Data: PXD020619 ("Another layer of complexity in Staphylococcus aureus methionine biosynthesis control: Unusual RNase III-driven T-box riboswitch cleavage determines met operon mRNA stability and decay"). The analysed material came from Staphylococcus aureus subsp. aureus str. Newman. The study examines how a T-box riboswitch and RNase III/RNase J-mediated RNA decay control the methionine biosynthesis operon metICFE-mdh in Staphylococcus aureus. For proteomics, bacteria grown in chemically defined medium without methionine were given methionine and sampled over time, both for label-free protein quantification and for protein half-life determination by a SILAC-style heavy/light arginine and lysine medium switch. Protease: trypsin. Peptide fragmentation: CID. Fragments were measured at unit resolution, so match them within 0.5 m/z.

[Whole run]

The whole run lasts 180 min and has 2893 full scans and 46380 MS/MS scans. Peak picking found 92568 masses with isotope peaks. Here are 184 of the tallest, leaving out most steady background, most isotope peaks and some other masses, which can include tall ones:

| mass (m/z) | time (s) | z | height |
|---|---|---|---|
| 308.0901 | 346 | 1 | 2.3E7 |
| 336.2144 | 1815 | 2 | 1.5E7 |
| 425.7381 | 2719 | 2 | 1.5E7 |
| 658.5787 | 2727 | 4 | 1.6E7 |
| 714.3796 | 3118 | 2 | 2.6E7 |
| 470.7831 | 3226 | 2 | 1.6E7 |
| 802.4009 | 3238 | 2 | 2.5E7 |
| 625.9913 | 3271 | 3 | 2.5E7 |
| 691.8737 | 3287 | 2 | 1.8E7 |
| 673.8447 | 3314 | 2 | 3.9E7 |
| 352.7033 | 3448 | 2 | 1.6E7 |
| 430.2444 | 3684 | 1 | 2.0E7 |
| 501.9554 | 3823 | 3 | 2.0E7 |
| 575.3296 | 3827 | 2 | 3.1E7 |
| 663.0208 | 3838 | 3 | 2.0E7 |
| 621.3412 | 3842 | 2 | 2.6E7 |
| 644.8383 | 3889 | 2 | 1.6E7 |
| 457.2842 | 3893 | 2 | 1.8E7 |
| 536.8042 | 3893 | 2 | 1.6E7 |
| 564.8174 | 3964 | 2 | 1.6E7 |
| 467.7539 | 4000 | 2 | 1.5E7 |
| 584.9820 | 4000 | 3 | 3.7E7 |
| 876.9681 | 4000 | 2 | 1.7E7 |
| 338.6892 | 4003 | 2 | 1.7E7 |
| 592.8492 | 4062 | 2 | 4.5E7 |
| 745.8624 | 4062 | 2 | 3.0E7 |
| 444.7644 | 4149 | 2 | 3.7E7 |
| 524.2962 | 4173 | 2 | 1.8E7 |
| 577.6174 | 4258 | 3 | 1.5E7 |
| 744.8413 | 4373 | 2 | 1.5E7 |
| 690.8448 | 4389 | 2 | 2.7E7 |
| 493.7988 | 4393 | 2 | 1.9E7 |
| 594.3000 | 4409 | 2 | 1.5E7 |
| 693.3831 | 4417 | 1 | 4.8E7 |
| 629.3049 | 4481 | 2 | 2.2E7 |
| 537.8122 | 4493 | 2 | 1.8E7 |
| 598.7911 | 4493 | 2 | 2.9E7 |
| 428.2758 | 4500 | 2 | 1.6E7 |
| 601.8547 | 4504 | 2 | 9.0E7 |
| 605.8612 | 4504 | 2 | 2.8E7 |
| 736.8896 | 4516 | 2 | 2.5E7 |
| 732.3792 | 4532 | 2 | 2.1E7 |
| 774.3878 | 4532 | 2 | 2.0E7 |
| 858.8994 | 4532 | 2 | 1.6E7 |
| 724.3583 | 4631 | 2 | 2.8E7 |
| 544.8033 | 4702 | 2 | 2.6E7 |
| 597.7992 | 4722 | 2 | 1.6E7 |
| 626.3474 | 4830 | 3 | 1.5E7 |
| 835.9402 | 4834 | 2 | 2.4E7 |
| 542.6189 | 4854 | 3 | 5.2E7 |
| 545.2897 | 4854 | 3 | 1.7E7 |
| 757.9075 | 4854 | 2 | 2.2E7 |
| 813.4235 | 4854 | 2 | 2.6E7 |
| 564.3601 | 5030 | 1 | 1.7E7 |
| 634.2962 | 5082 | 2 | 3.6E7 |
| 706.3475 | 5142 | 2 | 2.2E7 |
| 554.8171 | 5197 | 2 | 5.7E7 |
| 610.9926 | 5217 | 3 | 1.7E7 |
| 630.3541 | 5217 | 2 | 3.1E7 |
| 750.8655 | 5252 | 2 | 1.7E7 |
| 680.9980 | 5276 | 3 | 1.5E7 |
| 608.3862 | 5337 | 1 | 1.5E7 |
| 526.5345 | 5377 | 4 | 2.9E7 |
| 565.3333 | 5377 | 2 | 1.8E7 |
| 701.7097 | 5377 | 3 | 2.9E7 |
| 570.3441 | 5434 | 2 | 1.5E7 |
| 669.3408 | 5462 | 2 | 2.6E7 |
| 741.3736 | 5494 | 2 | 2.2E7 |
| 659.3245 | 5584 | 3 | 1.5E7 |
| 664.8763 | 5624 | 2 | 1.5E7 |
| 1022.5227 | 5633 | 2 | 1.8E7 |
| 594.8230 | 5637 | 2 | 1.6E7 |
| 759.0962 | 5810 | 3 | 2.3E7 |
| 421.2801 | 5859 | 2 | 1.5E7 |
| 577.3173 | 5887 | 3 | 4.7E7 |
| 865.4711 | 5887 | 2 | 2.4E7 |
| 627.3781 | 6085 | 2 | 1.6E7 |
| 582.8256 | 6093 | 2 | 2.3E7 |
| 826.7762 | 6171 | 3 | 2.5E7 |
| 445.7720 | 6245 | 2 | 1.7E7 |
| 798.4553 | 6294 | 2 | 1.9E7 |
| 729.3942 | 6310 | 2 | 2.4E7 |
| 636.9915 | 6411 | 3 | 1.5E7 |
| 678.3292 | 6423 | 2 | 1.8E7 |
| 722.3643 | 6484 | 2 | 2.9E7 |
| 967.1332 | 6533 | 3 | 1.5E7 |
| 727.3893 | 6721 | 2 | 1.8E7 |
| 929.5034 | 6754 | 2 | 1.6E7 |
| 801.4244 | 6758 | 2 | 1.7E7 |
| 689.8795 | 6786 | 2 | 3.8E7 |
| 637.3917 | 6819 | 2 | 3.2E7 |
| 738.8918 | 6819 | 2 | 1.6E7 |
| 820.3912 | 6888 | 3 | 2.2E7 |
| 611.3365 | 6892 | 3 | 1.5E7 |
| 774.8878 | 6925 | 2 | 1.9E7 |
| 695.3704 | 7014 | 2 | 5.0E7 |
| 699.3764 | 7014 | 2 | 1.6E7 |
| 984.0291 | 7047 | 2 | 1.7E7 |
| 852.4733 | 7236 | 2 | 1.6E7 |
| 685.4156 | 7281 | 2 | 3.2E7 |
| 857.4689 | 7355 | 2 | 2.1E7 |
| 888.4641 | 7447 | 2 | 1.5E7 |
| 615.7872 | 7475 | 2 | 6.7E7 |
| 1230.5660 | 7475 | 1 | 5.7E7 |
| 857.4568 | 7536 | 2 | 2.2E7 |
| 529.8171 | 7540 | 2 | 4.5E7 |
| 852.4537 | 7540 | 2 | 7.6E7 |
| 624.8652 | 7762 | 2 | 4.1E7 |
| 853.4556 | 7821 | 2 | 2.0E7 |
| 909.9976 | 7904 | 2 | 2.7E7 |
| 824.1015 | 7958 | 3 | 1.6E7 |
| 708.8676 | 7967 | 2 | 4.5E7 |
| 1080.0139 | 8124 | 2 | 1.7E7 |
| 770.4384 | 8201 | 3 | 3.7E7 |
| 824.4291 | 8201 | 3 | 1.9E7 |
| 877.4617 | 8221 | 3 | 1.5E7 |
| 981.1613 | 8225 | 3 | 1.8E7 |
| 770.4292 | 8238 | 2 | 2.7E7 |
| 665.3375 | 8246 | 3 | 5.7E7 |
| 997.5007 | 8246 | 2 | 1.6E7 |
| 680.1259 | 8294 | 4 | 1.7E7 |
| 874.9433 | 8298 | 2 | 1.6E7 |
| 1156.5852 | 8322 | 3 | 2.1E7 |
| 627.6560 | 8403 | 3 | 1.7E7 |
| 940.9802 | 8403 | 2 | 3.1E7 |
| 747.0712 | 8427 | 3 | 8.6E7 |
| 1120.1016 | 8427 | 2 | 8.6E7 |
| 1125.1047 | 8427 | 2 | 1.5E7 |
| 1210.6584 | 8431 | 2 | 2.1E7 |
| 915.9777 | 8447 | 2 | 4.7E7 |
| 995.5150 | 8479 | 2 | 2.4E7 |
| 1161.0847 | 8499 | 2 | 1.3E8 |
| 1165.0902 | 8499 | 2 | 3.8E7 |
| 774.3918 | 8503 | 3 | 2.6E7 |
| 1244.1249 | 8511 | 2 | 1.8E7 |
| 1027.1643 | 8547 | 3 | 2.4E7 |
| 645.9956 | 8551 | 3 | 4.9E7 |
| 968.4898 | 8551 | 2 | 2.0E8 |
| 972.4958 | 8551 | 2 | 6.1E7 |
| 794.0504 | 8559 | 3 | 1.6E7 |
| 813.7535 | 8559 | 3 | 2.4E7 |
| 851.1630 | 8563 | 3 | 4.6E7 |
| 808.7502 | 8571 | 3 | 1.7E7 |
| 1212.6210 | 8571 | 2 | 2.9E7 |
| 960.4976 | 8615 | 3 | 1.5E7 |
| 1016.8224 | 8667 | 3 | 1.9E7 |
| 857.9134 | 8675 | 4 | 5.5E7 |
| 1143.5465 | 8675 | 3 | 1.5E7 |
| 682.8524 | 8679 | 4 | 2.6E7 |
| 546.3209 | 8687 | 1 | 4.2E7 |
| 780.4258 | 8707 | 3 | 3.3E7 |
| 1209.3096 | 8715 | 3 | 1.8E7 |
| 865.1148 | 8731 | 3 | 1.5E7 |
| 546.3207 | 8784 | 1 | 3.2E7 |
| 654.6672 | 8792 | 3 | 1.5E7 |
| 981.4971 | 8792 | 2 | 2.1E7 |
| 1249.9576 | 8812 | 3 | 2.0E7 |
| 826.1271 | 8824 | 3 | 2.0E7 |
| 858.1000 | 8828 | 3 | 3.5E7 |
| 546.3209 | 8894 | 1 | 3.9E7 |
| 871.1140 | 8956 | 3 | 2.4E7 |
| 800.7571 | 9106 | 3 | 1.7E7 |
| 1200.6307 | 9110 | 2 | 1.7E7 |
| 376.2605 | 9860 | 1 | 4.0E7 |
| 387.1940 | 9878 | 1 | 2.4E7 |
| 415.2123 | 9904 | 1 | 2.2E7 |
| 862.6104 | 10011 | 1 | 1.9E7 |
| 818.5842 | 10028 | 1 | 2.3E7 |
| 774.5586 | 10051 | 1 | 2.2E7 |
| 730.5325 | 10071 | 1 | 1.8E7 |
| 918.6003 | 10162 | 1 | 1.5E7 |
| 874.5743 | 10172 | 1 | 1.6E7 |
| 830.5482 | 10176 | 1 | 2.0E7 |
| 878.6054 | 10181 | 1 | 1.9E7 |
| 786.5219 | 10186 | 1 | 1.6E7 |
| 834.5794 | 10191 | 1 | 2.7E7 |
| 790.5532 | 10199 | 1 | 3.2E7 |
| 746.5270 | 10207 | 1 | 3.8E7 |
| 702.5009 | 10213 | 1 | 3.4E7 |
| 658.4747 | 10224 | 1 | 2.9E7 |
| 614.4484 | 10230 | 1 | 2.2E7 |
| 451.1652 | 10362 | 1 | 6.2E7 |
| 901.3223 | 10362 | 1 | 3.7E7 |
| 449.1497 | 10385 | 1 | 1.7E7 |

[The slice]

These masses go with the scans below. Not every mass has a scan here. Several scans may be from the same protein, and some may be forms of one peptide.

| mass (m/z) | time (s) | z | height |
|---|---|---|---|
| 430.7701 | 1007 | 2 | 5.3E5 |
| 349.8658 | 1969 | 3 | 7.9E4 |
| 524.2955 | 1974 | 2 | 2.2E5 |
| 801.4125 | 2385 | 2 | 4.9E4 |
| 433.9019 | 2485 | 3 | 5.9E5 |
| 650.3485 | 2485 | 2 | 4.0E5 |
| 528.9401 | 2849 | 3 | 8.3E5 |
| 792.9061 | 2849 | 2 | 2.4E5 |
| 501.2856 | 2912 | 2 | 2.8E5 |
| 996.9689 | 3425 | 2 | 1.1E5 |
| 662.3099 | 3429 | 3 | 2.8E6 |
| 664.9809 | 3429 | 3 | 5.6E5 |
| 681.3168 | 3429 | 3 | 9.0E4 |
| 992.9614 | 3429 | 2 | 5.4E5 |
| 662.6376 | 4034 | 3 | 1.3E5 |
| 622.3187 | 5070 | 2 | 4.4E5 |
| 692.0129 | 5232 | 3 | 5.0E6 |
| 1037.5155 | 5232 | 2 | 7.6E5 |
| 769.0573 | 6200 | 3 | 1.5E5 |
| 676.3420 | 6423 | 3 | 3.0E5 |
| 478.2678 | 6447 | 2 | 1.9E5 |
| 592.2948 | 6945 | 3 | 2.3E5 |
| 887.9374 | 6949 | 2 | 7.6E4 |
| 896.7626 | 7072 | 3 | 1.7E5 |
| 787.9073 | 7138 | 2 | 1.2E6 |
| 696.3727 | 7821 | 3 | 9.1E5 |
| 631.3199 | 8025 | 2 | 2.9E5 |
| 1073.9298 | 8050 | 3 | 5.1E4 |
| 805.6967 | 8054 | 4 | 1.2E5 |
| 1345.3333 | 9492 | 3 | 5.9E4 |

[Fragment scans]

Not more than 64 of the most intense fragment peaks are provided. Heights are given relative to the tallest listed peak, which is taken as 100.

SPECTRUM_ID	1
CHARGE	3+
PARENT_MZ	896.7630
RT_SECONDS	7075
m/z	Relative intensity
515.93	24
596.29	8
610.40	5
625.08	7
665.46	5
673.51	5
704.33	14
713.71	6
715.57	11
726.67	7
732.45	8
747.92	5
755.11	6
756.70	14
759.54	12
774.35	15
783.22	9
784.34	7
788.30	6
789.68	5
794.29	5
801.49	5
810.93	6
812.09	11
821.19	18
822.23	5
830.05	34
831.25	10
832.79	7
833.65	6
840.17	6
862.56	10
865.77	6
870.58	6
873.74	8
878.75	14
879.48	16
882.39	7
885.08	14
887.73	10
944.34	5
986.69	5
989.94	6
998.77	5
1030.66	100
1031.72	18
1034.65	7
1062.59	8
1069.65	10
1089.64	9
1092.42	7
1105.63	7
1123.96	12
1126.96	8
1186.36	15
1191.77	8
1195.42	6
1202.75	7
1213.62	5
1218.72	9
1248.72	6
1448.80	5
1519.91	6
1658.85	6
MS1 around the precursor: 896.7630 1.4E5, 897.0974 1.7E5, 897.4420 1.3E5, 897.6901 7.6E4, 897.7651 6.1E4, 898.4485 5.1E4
Sequence: EGMTSDTYTKVDDSQPAFINDILK, 90%
Fragment ions:
515.93: y9 2+
704.33: b7-H2O
715.57: y6
788.30: y14 2+
830.05: b15 2+
862.56: y7
878.75: b16 2+
1030.66: y9
1031.72: y9 isotope
1034.65: y18 2+
1186.36: y21 2+
1213.62: b11
1658.85: b15

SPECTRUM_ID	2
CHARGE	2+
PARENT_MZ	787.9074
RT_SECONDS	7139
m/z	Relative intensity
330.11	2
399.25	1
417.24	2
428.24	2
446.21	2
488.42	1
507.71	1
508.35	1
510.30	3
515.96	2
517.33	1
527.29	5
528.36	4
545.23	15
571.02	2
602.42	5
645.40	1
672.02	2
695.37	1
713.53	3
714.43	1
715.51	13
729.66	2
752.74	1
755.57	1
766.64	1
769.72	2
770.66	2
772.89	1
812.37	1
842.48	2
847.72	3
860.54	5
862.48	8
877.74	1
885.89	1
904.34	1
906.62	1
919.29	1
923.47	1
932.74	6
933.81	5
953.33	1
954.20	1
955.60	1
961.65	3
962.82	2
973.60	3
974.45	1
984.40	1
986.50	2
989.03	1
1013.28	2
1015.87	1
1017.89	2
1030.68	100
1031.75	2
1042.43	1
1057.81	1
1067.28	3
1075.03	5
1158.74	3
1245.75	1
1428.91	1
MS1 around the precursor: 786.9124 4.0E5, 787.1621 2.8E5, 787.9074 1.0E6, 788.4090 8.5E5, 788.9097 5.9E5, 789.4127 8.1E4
Compared with scan 1, this peptide measures about 1113.47 Da lighter. The peaks in common include that scan's y6, y7, y9 and y9 2+. Moved by the same mass: that scan's b15 to 545.23 (b5 here).
Sequence: VDDSQPAFINDILK, 99%
Fragment ions:
515.96: y9 2+
527.29: b5-H2O
545.23: b5
571.02: y10-H2O 2+
602.42: y5
672.02: y12-H2O 2+
713.53: b7
714.43: b7 isotope
715.51: y6
842.48: b8-H2O
860.54: b8
862.48: y7
973.60: b9
974.45: b9 isotope
1030.68: y9
1031.75: y9 isotope
1158.74: y10

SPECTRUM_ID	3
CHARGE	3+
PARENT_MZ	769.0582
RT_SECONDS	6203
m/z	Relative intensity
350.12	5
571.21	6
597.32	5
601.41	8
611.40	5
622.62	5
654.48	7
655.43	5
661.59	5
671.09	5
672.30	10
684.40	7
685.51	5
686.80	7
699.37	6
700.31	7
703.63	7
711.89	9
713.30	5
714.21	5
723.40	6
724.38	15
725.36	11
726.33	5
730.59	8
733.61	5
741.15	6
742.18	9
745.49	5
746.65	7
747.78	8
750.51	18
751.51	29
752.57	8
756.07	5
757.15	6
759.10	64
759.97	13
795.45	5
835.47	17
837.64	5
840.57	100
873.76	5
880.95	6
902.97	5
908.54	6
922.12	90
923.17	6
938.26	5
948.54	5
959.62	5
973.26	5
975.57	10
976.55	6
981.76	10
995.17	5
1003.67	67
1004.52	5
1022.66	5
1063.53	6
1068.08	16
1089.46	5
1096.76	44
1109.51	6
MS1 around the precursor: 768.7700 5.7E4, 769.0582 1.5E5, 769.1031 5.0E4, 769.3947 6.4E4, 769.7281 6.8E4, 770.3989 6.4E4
Sequence: IGEYYYGSDDTLIEQAVIKK, 90%
Fragment ions:
730.59: y13 2+
759.10: y14 2+
840.57: y15 2+
922.12: y16 2+
1003.67: y17 2+
1068.08: y18 2+
1096.76: y19 2+

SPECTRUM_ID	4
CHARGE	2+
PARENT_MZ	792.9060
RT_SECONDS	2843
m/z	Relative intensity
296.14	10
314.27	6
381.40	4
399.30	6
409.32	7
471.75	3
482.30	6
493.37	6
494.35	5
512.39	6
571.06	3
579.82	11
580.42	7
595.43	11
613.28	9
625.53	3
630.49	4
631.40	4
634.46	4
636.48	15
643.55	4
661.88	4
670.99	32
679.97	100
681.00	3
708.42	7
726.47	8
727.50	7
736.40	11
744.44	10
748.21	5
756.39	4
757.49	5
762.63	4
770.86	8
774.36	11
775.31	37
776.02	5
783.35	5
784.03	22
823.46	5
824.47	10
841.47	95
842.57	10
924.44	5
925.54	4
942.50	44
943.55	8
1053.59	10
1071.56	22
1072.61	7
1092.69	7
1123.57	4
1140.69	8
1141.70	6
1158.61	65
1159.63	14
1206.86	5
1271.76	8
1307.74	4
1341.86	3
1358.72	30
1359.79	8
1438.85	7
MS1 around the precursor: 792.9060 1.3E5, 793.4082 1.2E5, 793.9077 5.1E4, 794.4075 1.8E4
Sequence: IISISETPNHNTMK, 99%
Fragment ions:
296.14: b3-H2O
314.27: b3
399.30: a4
409.32: b4-H2O
471.75: y8 2+
493.37: y4
579.82: y10 2+
613.28: y5-NH3
625.53: b6-H2O
630.49: y5
636.48: y11 2+
643.55: b6
670.99: y12-H2O 2+
679.97: y12 2+
736.40: y13 2+
744.44: y6 or b7
784.03: prec-H2O 2+
824.47: y7-NH3
841.47: y7
842.57: y7 isotope
924.44: y8-H2O
942.50: y8
943.55: y8 isotope
1053.59: y9-H2O
1071.56: y9
1072.61: y9 isotope
1092.69: b10
1140.69: y10-H2O
1141.70: y10-H2O isotope
1158.61: y10
1159.63: y10 isotope
1271.76: y11
1307.74: b12
1358.72: y12
1359.79: y12 isotope
1438.85: b13

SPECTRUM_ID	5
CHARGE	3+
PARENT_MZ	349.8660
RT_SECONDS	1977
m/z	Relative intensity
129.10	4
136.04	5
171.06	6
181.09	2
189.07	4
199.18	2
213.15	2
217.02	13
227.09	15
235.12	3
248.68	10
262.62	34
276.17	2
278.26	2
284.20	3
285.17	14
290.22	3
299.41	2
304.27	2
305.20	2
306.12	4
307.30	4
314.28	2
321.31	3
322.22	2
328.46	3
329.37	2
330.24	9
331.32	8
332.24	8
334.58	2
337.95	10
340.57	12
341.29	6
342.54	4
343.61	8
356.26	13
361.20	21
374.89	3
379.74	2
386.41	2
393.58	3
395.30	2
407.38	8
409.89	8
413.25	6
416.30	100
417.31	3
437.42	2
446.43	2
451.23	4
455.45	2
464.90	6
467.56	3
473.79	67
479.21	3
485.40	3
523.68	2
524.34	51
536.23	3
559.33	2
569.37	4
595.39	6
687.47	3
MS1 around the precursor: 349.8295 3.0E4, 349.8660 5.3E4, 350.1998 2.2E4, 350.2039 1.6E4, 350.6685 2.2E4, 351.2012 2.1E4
Sequence: KGIGPAYVDK, 99%
Fragment ions:
129.10: y1-H2O
136.04: imm Y
227.09: b5 2+
262.62: b6 2+
337.95: y6-H2O 2+
356.26: b4
361.20: y3
524.34: y4
595.39: y5
687.47: b7

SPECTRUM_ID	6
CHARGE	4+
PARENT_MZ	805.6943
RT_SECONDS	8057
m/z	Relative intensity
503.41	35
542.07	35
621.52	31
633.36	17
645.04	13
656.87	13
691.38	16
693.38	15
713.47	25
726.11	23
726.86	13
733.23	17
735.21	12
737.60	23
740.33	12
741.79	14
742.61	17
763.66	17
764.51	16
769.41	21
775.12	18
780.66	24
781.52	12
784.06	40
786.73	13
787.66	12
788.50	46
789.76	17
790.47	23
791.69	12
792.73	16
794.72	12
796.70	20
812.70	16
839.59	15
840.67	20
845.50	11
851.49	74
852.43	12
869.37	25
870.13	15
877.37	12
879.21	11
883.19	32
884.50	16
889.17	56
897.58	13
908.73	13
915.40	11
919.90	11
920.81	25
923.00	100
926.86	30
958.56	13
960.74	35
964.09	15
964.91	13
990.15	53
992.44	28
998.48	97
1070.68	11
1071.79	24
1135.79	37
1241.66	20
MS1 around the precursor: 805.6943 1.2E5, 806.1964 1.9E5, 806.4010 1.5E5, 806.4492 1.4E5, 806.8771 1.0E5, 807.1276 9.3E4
Sequence: VETILIDLIDKQTNPTIAPLAGSHEVYIR, 99%
Fragment ions:
542.07: y15 3+
621.52: y11 2+
691.38: b12 2+
812.70: y15 2+
851.49: y23 3+
869.37: y16 2+
889.17: y24 3+ or b16-H2O 2+
897.58: b8
919.90: y17 2+
960.74: y8
990.15: b18 2+
1241.66: y11

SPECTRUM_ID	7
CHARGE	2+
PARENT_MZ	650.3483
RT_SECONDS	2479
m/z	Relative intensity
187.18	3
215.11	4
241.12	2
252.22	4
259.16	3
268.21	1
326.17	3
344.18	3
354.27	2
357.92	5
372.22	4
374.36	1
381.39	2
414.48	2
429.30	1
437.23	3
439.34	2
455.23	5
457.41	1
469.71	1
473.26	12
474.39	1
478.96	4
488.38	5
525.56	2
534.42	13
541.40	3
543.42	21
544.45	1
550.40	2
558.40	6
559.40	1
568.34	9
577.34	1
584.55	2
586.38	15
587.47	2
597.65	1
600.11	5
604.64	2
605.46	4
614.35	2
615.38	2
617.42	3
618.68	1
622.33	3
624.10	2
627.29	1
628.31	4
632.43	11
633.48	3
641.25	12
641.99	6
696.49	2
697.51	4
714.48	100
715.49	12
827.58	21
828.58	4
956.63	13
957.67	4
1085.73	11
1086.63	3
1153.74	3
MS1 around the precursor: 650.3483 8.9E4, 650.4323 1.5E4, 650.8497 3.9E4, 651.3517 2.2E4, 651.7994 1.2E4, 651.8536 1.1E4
Sequence: TLEELPENARK, 99%
Fragment ions:
187.18: a2
215.11: b2
326.17: b3-H2O
344.18: b3
357.92: y6 2+
374.36: y3
455.23: b4-H2O
473.26: b4
474.39: b4 isotope
478.96: y8 2+
488.38: y4
534.42: y9-H2O 2+
543.42: y9 2+
558.40: a5
568.34: b5-H2O
586.38: b5
587.47: b5 isotope
600.11: y10 2+
617.42: y5
641.25: prec-H2O 2+
696.49: y6-H2O
697.51: y6-NH3
714.48: y6
715.49: y6 isotope
827.58: y7
828.58: y7 isotope
956.63: y8
957.67: y8 isotope
1085.73: y9
1086.63: y9 isotope
1153.74: b10

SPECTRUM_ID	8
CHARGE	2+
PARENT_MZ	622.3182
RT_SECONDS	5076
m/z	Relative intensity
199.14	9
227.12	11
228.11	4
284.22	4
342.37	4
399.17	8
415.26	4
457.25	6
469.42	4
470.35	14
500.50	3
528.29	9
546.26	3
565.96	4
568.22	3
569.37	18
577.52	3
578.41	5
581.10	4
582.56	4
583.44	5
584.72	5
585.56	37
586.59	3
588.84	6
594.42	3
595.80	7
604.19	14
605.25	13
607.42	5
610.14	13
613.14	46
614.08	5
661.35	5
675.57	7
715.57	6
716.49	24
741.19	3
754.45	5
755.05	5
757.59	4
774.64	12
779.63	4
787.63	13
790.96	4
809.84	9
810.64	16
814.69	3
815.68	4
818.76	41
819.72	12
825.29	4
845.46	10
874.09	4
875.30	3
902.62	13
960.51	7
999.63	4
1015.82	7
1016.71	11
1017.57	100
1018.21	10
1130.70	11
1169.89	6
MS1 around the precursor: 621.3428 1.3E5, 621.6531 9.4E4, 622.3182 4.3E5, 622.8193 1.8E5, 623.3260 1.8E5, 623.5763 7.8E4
Sequence: ILDDAFVADEK[Label:13C(6)15N(2)], 99%
Fragment ions:
199.14: a2
227.12: b2
284.22: y2
342.37: b3
399.17: y3
457.25: b4
470.35: y4
528.29: b5
565.96: y10 2+
569.37: y5
613.14: prec-H2O 2+
675.57: b6
716.49: y6
774.64: b7
787.63: y7
845.46: b8
902.62: y8
960.51: b9
999.63: y9-H2O
1017.57: y9
1130.70: y10

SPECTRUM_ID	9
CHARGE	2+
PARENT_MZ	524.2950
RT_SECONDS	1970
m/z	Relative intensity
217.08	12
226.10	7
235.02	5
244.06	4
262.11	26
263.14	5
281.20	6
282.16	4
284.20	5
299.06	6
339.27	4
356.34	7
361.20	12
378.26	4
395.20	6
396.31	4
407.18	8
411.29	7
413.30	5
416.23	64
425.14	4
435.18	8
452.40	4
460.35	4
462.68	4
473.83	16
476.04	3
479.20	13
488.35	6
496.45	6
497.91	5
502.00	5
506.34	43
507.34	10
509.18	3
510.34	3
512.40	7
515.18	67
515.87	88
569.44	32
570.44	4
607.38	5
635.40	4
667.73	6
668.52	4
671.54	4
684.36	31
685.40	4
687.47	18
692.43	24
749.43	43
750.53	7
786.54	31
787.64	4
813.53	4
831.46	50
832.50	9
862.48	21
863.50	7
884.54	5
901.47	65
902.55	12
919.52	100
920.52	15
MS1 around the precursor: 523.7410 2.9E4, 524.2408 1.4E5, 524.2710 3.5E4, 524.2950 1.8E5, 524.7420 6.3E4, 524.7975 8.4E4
Same neutral mass as scan 5, at another charge and at about the same time. The peaks in common include scan 5's b4, b7 and y3.
Sequence: KGIGPAYVDK, 99%
Fragment ions:
244.06: y2-H2O
262.11: y2
281.20: b3-H2O
339.27: b4-NH3
356.34: b4
361.20: y3
506.34: b6-H2O
515.18: prec-H2O 2+
687.47: b7
692.43: y6
749.43: y7
750.53: y7 isotope
786.54: b8
787.64: b8 isotope
862.48: y8
863.50: y8 isotope
884.54: b9-NH3
901.47: b9
902.55: b9 isotope
919.52: y9
920.52: y9 isotope

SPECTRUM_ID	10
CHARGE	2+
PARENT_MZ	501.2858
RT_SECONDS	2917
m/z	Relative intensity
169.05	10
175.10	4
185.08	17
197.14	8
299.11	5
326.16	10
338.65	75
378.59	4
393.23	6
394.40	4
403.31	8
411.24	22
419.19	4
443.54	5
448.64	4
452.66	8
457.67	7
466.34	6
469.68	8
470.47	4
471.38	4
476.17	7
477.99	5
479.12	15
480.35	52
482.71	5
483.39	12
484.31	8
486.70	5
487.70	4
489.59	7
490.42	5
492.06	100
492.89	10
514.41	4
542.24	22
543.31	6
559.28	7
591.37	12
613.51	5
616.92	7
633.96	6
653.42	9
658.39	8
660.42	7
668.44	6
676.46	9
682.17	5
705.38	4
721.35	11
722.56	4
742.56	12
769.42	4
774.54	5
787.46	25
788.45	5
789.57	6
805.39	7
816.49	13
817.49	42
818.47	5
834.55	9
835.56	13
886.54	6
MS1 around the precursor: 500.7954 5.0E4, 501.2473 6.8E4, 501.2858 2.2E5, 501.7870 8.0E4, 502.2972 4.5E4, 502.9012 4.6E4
Sequence: R[Label:13C(6)15N(4)]LDVPPER[Label:13C(6)15N(4)], 95%
Fragment ions:
185.08: y1
393.23: y3-H2O
411.24: y3
466.34: a4
492.06: prec-H2O 2+
591.37: b5
660.42: a6
705.38: y6-NH3
817.49: b7
835.56: y7

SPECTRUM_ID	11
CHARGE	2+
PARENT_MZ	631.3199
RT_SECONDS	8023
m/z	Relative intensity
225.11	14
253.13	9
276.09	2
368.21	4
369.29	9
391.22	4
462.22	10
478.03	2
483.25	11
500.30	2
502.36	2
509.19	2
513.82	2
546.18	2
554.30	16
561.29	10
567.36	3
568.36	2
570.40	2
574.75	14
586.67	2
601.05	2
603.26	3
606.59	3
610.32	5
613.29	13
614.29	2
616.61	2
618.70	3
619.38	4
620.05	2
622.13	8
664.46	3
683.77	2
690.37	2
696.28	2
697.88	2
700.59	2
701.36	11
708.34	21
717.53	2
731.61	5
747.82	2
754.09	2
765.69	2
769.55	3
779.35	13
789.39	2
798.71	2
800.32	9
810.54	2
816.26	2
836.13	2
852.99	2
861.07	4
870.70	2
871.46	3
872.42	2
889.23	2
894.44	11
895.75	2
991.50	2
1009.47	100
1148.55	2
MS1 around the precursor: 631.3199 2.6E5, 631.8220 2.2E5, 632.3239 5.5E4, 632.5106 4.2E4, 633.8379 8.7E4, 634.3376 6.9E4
Sequence: no reliable match

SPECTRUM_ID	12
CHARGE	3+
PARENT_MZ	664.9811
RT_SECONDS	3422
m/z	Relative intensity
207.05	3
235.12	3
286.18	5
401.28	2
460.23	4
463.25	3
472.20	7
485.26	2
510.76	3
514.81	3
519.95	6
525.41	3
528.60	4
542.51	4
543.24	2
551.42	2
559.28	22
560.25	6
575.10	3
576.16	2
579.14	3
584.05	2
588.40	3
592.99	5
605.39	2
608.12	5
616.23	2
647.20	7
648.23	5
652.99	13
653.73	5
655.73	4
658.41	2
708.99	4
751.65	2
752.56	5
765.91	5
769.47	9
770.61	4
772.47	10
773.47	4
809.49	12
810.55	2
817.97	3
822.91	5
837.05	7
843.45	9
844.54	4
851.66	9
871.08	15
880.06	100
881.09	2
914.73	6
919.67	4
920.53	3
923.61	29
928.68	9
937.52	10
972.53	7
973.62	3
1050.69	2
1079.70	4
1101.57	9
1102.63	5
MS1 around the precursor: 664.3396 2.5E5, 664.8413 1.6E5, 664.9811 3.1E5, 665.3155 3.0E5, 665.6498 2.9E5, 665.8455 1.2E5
Sequence: FSGGNNAGHTIQFGGETYK[Label:13C(6)15N(2)], 99%
Fragment ions:
235.12: b2
401.28: y3-H2O
463.25: b5
559.28: b6-H2O
592.99: b12 2+
605.39: y5
708.99: y13 2+
765.91: y14 2+
809.49: y7
810.55: y7 isotope
822.91: y15 2+
851.66: y16 2+
871.08: y17-H2O 2+
880.06: y17 2+
923.61: y18 2+
937.52: y8
1050.69: y9

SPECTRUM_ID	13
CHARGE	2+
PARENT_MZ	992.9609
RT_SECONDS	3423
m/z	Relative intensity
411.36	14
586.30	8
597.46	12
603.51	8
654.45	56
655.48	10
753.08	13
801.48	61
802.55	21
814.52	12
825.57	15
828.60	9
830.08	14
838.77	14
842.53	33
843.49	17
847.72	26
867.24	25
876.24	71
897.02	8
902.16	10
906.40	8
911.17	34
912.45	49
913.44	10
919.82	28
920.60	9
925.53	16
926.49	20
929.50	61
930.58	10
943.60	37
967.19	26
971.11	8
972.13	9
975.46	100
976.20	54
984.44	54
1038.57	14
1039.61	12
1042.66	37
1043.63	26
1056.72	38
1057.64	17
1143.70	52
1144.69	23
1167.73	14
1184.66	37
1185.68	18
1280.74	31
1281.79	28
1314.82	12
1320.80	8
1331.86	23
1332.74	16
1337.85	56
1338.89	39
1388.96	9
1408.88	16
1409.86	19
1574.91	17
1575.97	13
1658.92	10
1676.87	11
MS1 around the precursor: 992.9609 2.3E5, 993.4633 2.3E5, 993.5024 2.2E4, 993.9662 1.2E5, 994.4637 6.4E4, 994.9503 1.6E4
Compared with scan 12, this peptide measures about 8.01 Da lighter. Shifted by that mass, divided by the ion's charge: that scan's y5 to 597.46, y7 to 801.48, y8 to 929.50, y9 to 1042.66, y16 2+ to 847.72.
Sequence: FSGGNNAGHTIQFGGETYK, 99%
Fragment ions:
411.36: y3
597.46: y5
654.45: y6
655.48: y6 isotope
801.48: y7
802.55: y7 isotope
814.52: a9
838.77: y16-H2O 2+ or b17 2+
842.53: b9
843.49: b9 isotope
847.72: y16 2+
876.24: y17 2+
925.53: b10-H2O
926.49: b10-NH3
929.50: y8
930.58: y8 isotope
943.60: b10
984.44: prec-H2O 2+
1038.57: b11-H2O
1042.66: y9
1043.63: y9 isotope
1056.72: b11
1057.64: b11 isotope
1143.70: y10
1144.69: y10 isotope
1167.73: b12-NH3
1184.66: b12
1185.68: b12 isotope
1280.74: y11
1281.79: y11 isotope
1320.80: y12-NH3
1331.86: b13
1332.74: b13 isotope
1337.85: y12
1338.89: y12 isotope
1408.88: y13
1574.91: b16
1575.97: b16 isotope
1658.92: b17-NH3
1676.87: y16-NH3

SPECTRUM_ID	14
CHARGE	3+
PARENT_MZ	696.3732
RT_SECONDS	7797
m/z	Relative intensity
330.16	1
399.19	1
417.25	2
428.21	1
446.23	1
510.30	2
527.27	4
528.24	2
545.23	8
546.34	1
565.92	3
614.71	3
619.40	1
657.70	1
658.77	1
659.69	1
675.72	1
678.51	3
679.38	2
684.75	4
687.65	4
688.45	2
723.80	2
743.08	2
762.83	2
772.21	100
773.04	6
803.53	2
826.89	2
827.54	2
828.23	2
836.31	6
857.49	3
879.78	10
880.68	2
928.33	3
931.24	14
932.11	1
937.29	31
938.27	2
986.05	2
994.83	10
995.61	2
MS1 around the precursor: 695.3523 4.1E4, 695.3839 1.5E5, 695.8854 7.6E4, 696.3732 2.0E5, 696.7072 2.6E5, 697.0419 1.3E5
Sequence: VDDSQPAFINDILKVEGVK, 99%
Fragment ions:
527.27: b5-H2O
528.24: b5-H2O isotope
545.23: b5
546.34: b5 isotope
614.71: y11 2+
772.21: y14 2+
836.31: y15 2+
879.78: y16 2+
937.29: y17 2+
994.83: y18 2+

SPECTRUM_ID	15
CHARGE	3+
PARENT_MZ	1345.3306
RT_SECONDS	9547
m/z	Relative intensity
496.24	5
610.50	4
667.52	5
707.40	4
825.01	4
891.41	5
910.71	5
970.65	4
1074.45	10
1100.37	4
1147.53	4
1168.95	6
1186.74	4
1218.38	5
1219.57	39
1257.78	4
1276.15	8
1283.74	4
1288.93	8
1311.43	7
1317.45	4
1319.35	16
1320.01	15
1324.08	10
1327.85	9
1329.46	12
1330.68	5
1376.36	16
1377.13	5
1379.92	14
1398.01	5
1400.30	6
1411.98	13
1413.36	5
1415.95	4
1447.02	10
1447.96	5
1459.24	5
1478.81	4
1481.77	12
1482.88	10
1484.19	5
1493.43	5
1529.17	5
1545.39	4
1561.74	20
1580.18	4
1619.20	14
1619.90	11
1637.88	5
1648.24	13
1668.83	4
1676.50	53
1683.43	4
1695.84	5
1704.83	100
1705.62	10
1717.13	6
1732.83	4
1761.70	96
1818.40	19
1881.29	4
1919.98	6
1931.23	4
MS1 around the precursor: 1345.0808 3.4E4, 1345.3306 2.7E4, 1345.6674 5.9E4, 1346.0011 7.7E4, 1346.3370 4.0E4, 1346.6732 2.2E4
Sequence: not identified

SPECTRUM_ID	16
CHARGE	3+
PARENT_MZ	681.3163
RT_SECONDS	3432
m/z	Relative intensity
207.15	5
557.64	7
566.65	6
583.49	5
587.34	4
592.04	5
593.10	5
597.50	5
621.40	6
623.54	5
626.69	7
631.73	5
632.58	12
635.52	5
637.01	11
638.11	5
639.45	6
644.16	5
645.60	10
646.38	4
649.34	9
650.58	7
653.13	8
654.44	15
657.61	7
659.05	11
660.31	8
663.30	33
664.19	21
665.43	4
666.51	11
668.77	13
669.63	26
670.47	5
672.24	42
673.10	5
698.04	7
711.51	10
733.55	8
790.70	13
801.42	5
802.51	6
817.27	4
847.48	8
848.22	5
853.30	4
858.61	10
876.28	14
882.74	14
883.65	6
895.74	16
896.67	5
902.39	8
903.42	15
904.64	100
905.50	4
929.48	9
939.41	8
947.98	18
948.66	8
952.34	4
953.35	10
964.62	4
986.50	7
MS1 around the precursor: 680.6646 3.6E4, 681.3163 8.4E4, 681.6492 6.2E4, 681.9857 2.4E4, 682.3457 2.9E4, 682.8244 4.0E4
Relative to scan 13, this peptide measures about 57.02 Da heavier. Shared peaks include that scan's y6, y7 and y8. Moved by the same mass, divided by the ion's charge: that scan's y16 2+ to 876.28, y17 2+ to 904.64.
Sequence: FSGGNNAGH[Carbamidomethyl]TIQFGGETYK, 65%; or FSGGNNAGHTIQFGGE[Carbamidomethyl]TYK, 10%
Fragment ions for the first candidate:
207.15: a2
621.40: b12 2+
632.58: y18 3+
654.44: y6
669.63: y11 2+
698.04: y12 2+
733.55: y13 2+
790.70: y14 2+
801.42: y7
847.48: y15 2+
876.28: y16 2+
904.64: y17 2+
929.48: y8
947.98: y18 2+
948.66: b18 2+

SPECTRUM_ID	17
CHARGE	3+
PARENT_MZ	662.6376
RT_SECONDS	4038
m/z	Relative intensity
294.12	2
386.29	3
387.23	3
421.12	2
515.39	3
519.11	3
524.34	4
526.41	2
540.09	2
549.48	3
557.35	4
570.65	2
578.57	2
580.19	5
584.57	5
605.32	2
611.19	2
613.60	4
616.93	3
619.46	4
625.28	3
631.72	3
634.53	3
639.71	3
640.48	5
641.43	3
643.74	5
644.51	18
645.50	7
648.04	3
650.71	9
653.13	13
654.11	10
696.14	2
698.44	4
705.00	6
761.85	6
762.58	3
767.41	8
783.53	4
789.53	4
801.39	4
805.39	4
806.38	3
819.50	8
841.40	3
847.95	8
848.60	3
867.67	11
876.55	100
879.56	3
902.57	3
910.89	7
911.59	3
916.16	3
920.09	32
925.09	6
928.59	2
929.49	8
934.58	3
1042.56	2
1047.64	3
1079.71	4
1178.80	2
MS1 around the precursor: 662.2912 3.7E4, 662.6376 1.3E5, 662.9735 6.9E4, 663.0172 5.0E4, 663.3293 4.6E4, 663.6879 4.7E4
Compared with scan 13, the neutral mass is about 0.98 Da heavier. Recurring here: that scan's y7, y8, y9, y16 2+ and y17 2+.
Sequence: FSGGN[Deamidated]NAGHTIQFGGETYK, 70%; or FSGGNN[Deamidated]AGHTIQFGGETYK, 25%
Fragment ions for the first candidate:
705.00: y13 2+
761.85: y14 2+
801.39: y7
819.50: y15 2+
847.95: y16 2+
867.67: y17-H2O 2+
876.55: y17 2+
920.09: y18 2+
929.49: y8
1042.56: y9

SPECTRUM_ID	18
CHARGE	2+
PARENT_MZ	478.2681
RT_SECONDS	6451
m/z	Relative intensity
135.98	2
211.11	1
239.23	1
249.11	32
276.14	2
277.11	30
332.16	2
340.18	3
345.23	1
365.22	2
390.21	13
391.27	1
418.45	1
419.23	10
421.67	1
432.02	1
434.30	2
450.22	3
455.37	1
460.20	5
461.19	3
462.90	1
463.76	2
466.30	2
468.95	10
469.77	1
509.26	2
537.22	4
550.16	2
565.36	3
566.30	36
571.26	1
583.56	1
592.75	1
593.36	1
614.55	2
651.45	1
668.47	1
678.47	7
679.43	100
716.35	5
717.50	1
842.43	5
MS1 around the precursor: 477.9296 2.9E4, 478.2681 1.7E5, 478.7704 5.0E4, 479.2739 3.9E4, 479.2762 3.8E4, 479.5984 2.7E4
Sequence: LYLFSFR[Label:13C(6)15N(4)], 99%
Fragment ions:
249.11: a2
277.11: b2
340.18: y5 2+
390.21: b3
391.27: b3 isotope
419.23: y3
468.95: prec-H2O 2+
509.26: a4
537.22: b4
566.30: y4
679.43: y5
842.43: y6

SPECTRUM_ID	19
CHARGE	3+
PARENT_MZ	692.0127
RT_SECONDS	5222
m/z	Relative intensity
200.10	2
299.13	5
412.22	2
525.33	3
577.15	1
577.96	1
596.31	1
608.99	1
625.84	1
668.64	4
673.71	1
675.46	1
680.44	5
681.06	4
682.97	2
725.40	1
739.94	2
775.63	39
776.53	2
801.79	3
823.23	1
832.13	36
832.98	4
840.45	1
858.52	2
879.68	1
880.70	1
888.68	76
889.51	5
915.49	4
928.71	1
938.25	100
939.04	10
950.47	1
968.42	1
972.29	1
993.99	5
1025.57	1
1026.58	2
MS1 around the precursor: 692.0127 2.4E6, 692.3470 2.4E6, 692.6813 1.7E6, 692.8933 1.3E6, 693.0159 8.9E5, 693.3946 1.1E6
Sequence: AQVILPYHLAQDEYEER, 99%
Fragment ions:
299.13: b3
412.22: b4
525.33: b5
668.64: y16 3+
775.63: y12 2+
832.13: y13 2+
888.68: y14 2+
938.25: y15 2+

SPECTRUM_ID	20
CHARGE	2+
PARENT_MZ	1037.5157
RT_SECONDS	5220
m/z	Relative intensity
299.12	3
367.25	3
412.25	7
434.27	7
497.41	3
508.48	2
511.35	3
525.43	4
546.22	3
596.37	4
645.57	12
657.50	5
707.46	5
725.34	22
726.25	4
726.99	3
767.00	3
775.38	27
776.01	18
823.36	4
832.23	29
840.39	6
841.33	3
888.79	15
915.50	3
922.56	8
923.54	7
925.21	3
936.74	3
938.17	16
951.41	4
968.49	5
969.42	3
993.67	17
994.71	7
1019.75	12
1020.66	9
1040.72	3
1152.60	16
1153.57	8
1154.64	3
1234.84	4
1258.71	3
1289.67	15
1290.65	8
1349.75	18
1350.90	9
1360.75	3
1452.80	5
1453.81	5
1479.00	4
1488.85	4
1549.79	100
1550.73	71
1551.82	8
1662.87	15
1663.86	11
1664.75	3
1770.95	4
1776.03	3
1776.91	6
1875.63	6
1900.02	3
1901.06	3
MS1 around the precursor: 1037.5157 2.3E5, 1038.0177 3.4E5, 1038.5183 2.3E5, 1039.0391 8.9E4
Same neutral mass as scan 19, in a different charge state and at about the same time. Recurring here: that scan's b3, b4, b5, y12 2+, y13 2+, y14 2+ and y15 2+.
Sequence: AQVILPYHLAQDEYEER, 99%
Fragment ions:
299.12: b3
412.25: b4
497.41: a5
508.48: b5-NH3
511.35: y8-H2O 2+
525.43: b5
596.37: y4
645.57: y10 2+
707.46: y5-H2O
725.34: y5
726.25: y5 isotope
726.99: y11 2+
775.38: y12 2+
823.36: y6-NH3
832.23: y13 2+
840.39: y6
841.33: y6 isotope
888.79: y14 2+
922.56: b8
938.17: y15 2+
951.41: y7-NH3
968.49: y7
969.42: y7 isotope
1152.60: y9
1153.57: y9 isotope
1234.84: b11
1289.67: y10
1290.65: y10 isotope
1349.75: b12
1350.90: b12 isotope
1452.80: y11
1453.81: y11 isotope
1549.79: y12
1550.73: y12 isotope
1662.87: y13
1663.86: y13 isotope
1770.95: b15
1776.03: y14
1900.02: b16
1901.06: b16 isotope

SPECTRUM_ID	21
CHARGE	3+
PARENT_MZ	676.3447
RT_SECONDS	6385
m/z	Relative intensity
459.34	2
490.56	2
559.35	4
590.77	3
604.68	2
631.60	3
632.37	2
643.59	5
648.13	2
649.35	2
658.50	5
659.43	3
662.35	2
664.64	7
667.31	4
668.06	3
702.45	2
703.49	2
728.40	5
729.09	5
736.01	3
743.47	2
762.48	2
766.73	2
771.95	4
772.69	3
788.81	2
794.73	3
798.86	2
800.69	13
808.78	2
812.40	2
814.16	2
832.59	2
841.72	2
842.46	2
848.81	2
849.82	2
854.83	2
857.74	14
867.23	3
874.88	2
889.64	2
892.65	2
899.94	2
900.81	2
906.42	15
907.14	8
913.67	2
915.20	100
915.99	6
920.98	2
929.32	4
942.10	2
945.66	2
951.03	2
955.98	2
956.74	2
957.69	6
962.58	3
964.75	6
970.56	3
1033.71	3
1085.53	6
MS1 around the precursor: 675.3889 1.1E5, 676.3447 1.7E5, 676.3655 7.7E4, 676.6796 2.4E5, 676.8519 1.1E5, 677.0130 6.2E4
Sequence: VVDNGSGIEAEDLGLVFHR, 99%
Fragment ions:
771.95: y14 2+
800.69: y15 2+
857.74: y16 2+
906.42: y17-NH3 2+ or y17-H2O 2+
915.20: y17 2+
1085.53: y9

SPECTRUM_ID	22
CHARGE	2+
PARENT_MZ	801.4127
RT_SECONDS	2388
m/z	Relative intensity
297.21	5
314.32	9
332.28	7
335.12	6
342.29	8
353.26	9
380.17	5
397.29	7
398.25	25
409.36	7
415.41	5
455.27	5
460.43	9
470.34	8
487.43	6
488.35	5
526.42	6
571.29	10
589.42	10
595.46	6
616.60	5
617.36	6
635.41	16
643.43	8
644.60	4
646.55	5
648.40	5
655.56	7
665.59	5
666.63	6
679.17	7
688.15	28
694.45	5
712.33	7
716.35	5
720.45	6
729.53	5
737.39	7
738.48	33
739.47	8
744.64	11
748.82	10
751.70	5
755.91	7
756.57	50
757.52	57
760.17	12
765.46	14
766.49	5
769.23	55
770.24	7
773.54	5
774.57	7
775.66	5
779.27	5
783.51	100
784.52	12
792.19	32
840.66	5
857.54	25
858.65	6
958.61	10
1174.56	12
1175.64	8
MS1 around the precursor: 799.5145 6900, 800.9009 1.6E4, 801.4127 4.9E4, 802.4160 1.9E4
Sequence: IISISETPNHNTM[Oxidation]K with an M+1 precursor, 85%
Fragment ions:
314.32: b3
409.36: b4-H2O
635.41: y11-H2O 2+
643.43: b6
646.55: y5
688.15: y12 2+
744.64: b7 or y13 2+
760.17: y6
792.19: prec-H2O 2+
857.54: y7
858.65: y7 isotope
958.61: y8
1174.56: y10
1175.64: y10 isotope

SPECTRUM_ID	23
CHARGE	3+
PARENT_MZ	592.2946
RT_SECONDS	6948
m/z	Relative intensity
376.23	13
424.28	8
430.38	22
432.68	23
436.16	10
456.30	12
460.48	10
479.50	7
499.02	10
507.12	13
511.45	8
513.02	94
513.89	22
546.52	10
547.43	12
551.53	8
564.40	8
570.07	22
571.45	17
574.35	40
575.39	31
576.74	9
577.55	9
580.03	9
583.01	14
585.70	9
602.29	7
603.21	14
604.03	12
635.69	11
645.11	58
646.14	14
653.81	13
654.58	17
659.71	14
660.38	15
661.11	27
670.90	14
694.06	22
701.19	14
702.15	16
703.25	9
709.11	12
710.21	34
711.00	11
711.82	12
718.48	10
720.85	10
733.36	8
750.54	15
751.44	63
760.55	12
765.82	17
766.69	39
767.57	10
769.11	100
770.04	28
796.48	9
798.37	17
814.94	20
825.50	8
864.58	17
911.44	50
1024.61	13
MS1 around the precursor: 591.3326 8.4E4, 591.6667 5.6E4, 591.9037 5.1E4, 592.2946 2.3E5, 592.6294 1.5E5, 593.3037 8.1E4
Sequence: DMHIDDALLYQAIEK, 99%
Fragment ions:
456.30: b8 2+
460.48: y4
513.02: b9 2+
694.06: b12 2+
750.54: b13 2+
751.44: y6
798.37: b7
814.94: b14 2+
864.58: y7
911.44: b8
1024.61: b9

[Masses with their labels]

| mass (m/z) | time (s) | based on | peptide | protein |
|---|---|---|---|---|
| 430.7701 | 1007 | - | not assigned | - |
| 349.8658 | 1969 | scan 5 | KGIGPAYVDK | purA |
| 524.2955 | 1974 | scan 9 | KGIGPAYVDK | purA |
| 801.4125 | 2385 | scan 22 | IISISETPNHNTM[Oxidation]K with an M+1 precursor | Uncharacterized protein (A0A0H3KCR3) |
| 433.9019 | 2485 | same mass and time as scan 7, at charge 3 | TLEELPENARK | purA |
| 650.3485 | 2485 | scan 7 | TLEELPENARK | purA |
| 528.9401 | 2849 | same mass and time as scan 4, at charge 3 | IISISETPNHNTMK | Uncharacterized protein (A0A0H3KCR3) |
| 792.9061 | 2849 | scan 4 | IISISETPNHNTMK | Uncharacterized protein (A0A0H3KCR3) |
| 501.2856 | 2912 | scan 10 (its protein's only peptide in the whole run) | R[Label:13C(6)15N(4)]LDVPPER[Label:13C(6)15N(4)] | Uncharacterized protein (A0AA40JPP3) (rests on one peptide) |
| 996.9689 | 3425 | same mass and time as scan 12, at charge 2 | FSGGNNAGHTIQFGGETYK[Label:13C(6)15N(2)] | purA |
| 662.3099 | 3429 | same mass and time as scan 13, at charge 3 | FSGGNNAGHTIQFGGETYK | purA |
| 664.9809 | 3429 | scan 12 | FSGGNNAGHTIQFGGETYK[Label:13C(6)15N(2)] | purA |
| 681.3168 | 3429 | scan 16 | FSGGNNAGH[Carbamidomethyl]TIQFGGETYK (uncertain) | purA, if the peptide is right |
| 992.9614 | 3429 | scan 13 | FSGGNNAGHTIQFGGETYK | purA |
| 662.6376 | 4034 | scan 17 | FSGGN[Deamidated]NAGHTIQFGGETYK (site uncertain) | purA |
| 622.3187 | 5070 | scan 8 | ILDDAFVADEK[Label:13C(6)15N(2)] | purA |
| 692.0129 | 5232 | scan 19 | AQVILPYHLAQDEYEER | purA |
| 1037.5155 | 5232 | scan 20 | AQVILPYHLAQDEYEER | purA |
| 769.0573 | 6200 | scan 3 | IGEYYYGSDDTLIEQAVIKK | cinA |
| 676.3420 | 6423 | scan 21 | VVDNGSGIEAEDLGLVFHR | mutL |
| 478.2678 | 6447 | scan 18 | LYLFSFR[Label:13C(6)15N(4)] | queF |
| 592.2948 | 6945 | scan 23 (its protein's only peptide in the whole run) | DMHIDDALLYQAIEK | Nitroreductase family protein (A0A0H3KBN0) (rests on one peptide) |
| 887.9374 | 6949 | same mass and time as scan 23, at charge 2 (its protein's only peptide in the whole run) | DMHIDDALLYQAIEK | Nitroreductase family protein (A0A0H3KBN0) (rests on one peptide) |
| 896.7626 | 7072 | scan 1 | EGMTSDTYTKVDDSQPAFINDILK | Uncharacterized protein (A0A0H3KCR3) |
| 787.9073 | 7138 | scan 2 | VDDSQPAFINDILK | Uncharacterized protein (A0A0H3KCR3) |
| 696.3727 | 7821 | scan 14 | VDDSQPAFINDILKVEGVK | Uncharacterized protein (A0A0H3KCR3) |
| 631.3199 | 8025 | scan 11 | not assigned | - |
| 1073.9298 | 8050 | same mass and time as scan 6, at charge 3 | VETILIDLIDKQTNPTIAPLAGSHEVYIR | cinA |
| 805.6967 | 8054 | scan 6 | VETILIDLIDKQTNPTIAPLAGSHEVYIR | cinA |
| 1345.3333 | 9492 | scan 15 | not assigned | - |

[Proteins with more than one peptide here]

- Scans 1, 2, 4, 14 and 22: 4 peptides of Uncharacterized protein (NWMN_1341, A0A0H3KCR3). These scans cover residues 3-16 and 24-52 of its 83 residues.
- Scans 3 and 6: 2 peptides of Putative competence-damage inducible protein (cinA, A0A0H3K8B0). These scans cover residues 190-218 and 244-263 of its 383 residues.
- Scans 5, 7, 8, 9, 12, 13, 17, 19 and 20: 5 peptides of Adenylosuccinate synthetase (purA, P65884). These scans cover residues 33-51, 102-118, 130-139, 206-216 and 385-395 of its 427 residues. Scan 16 may belong here too.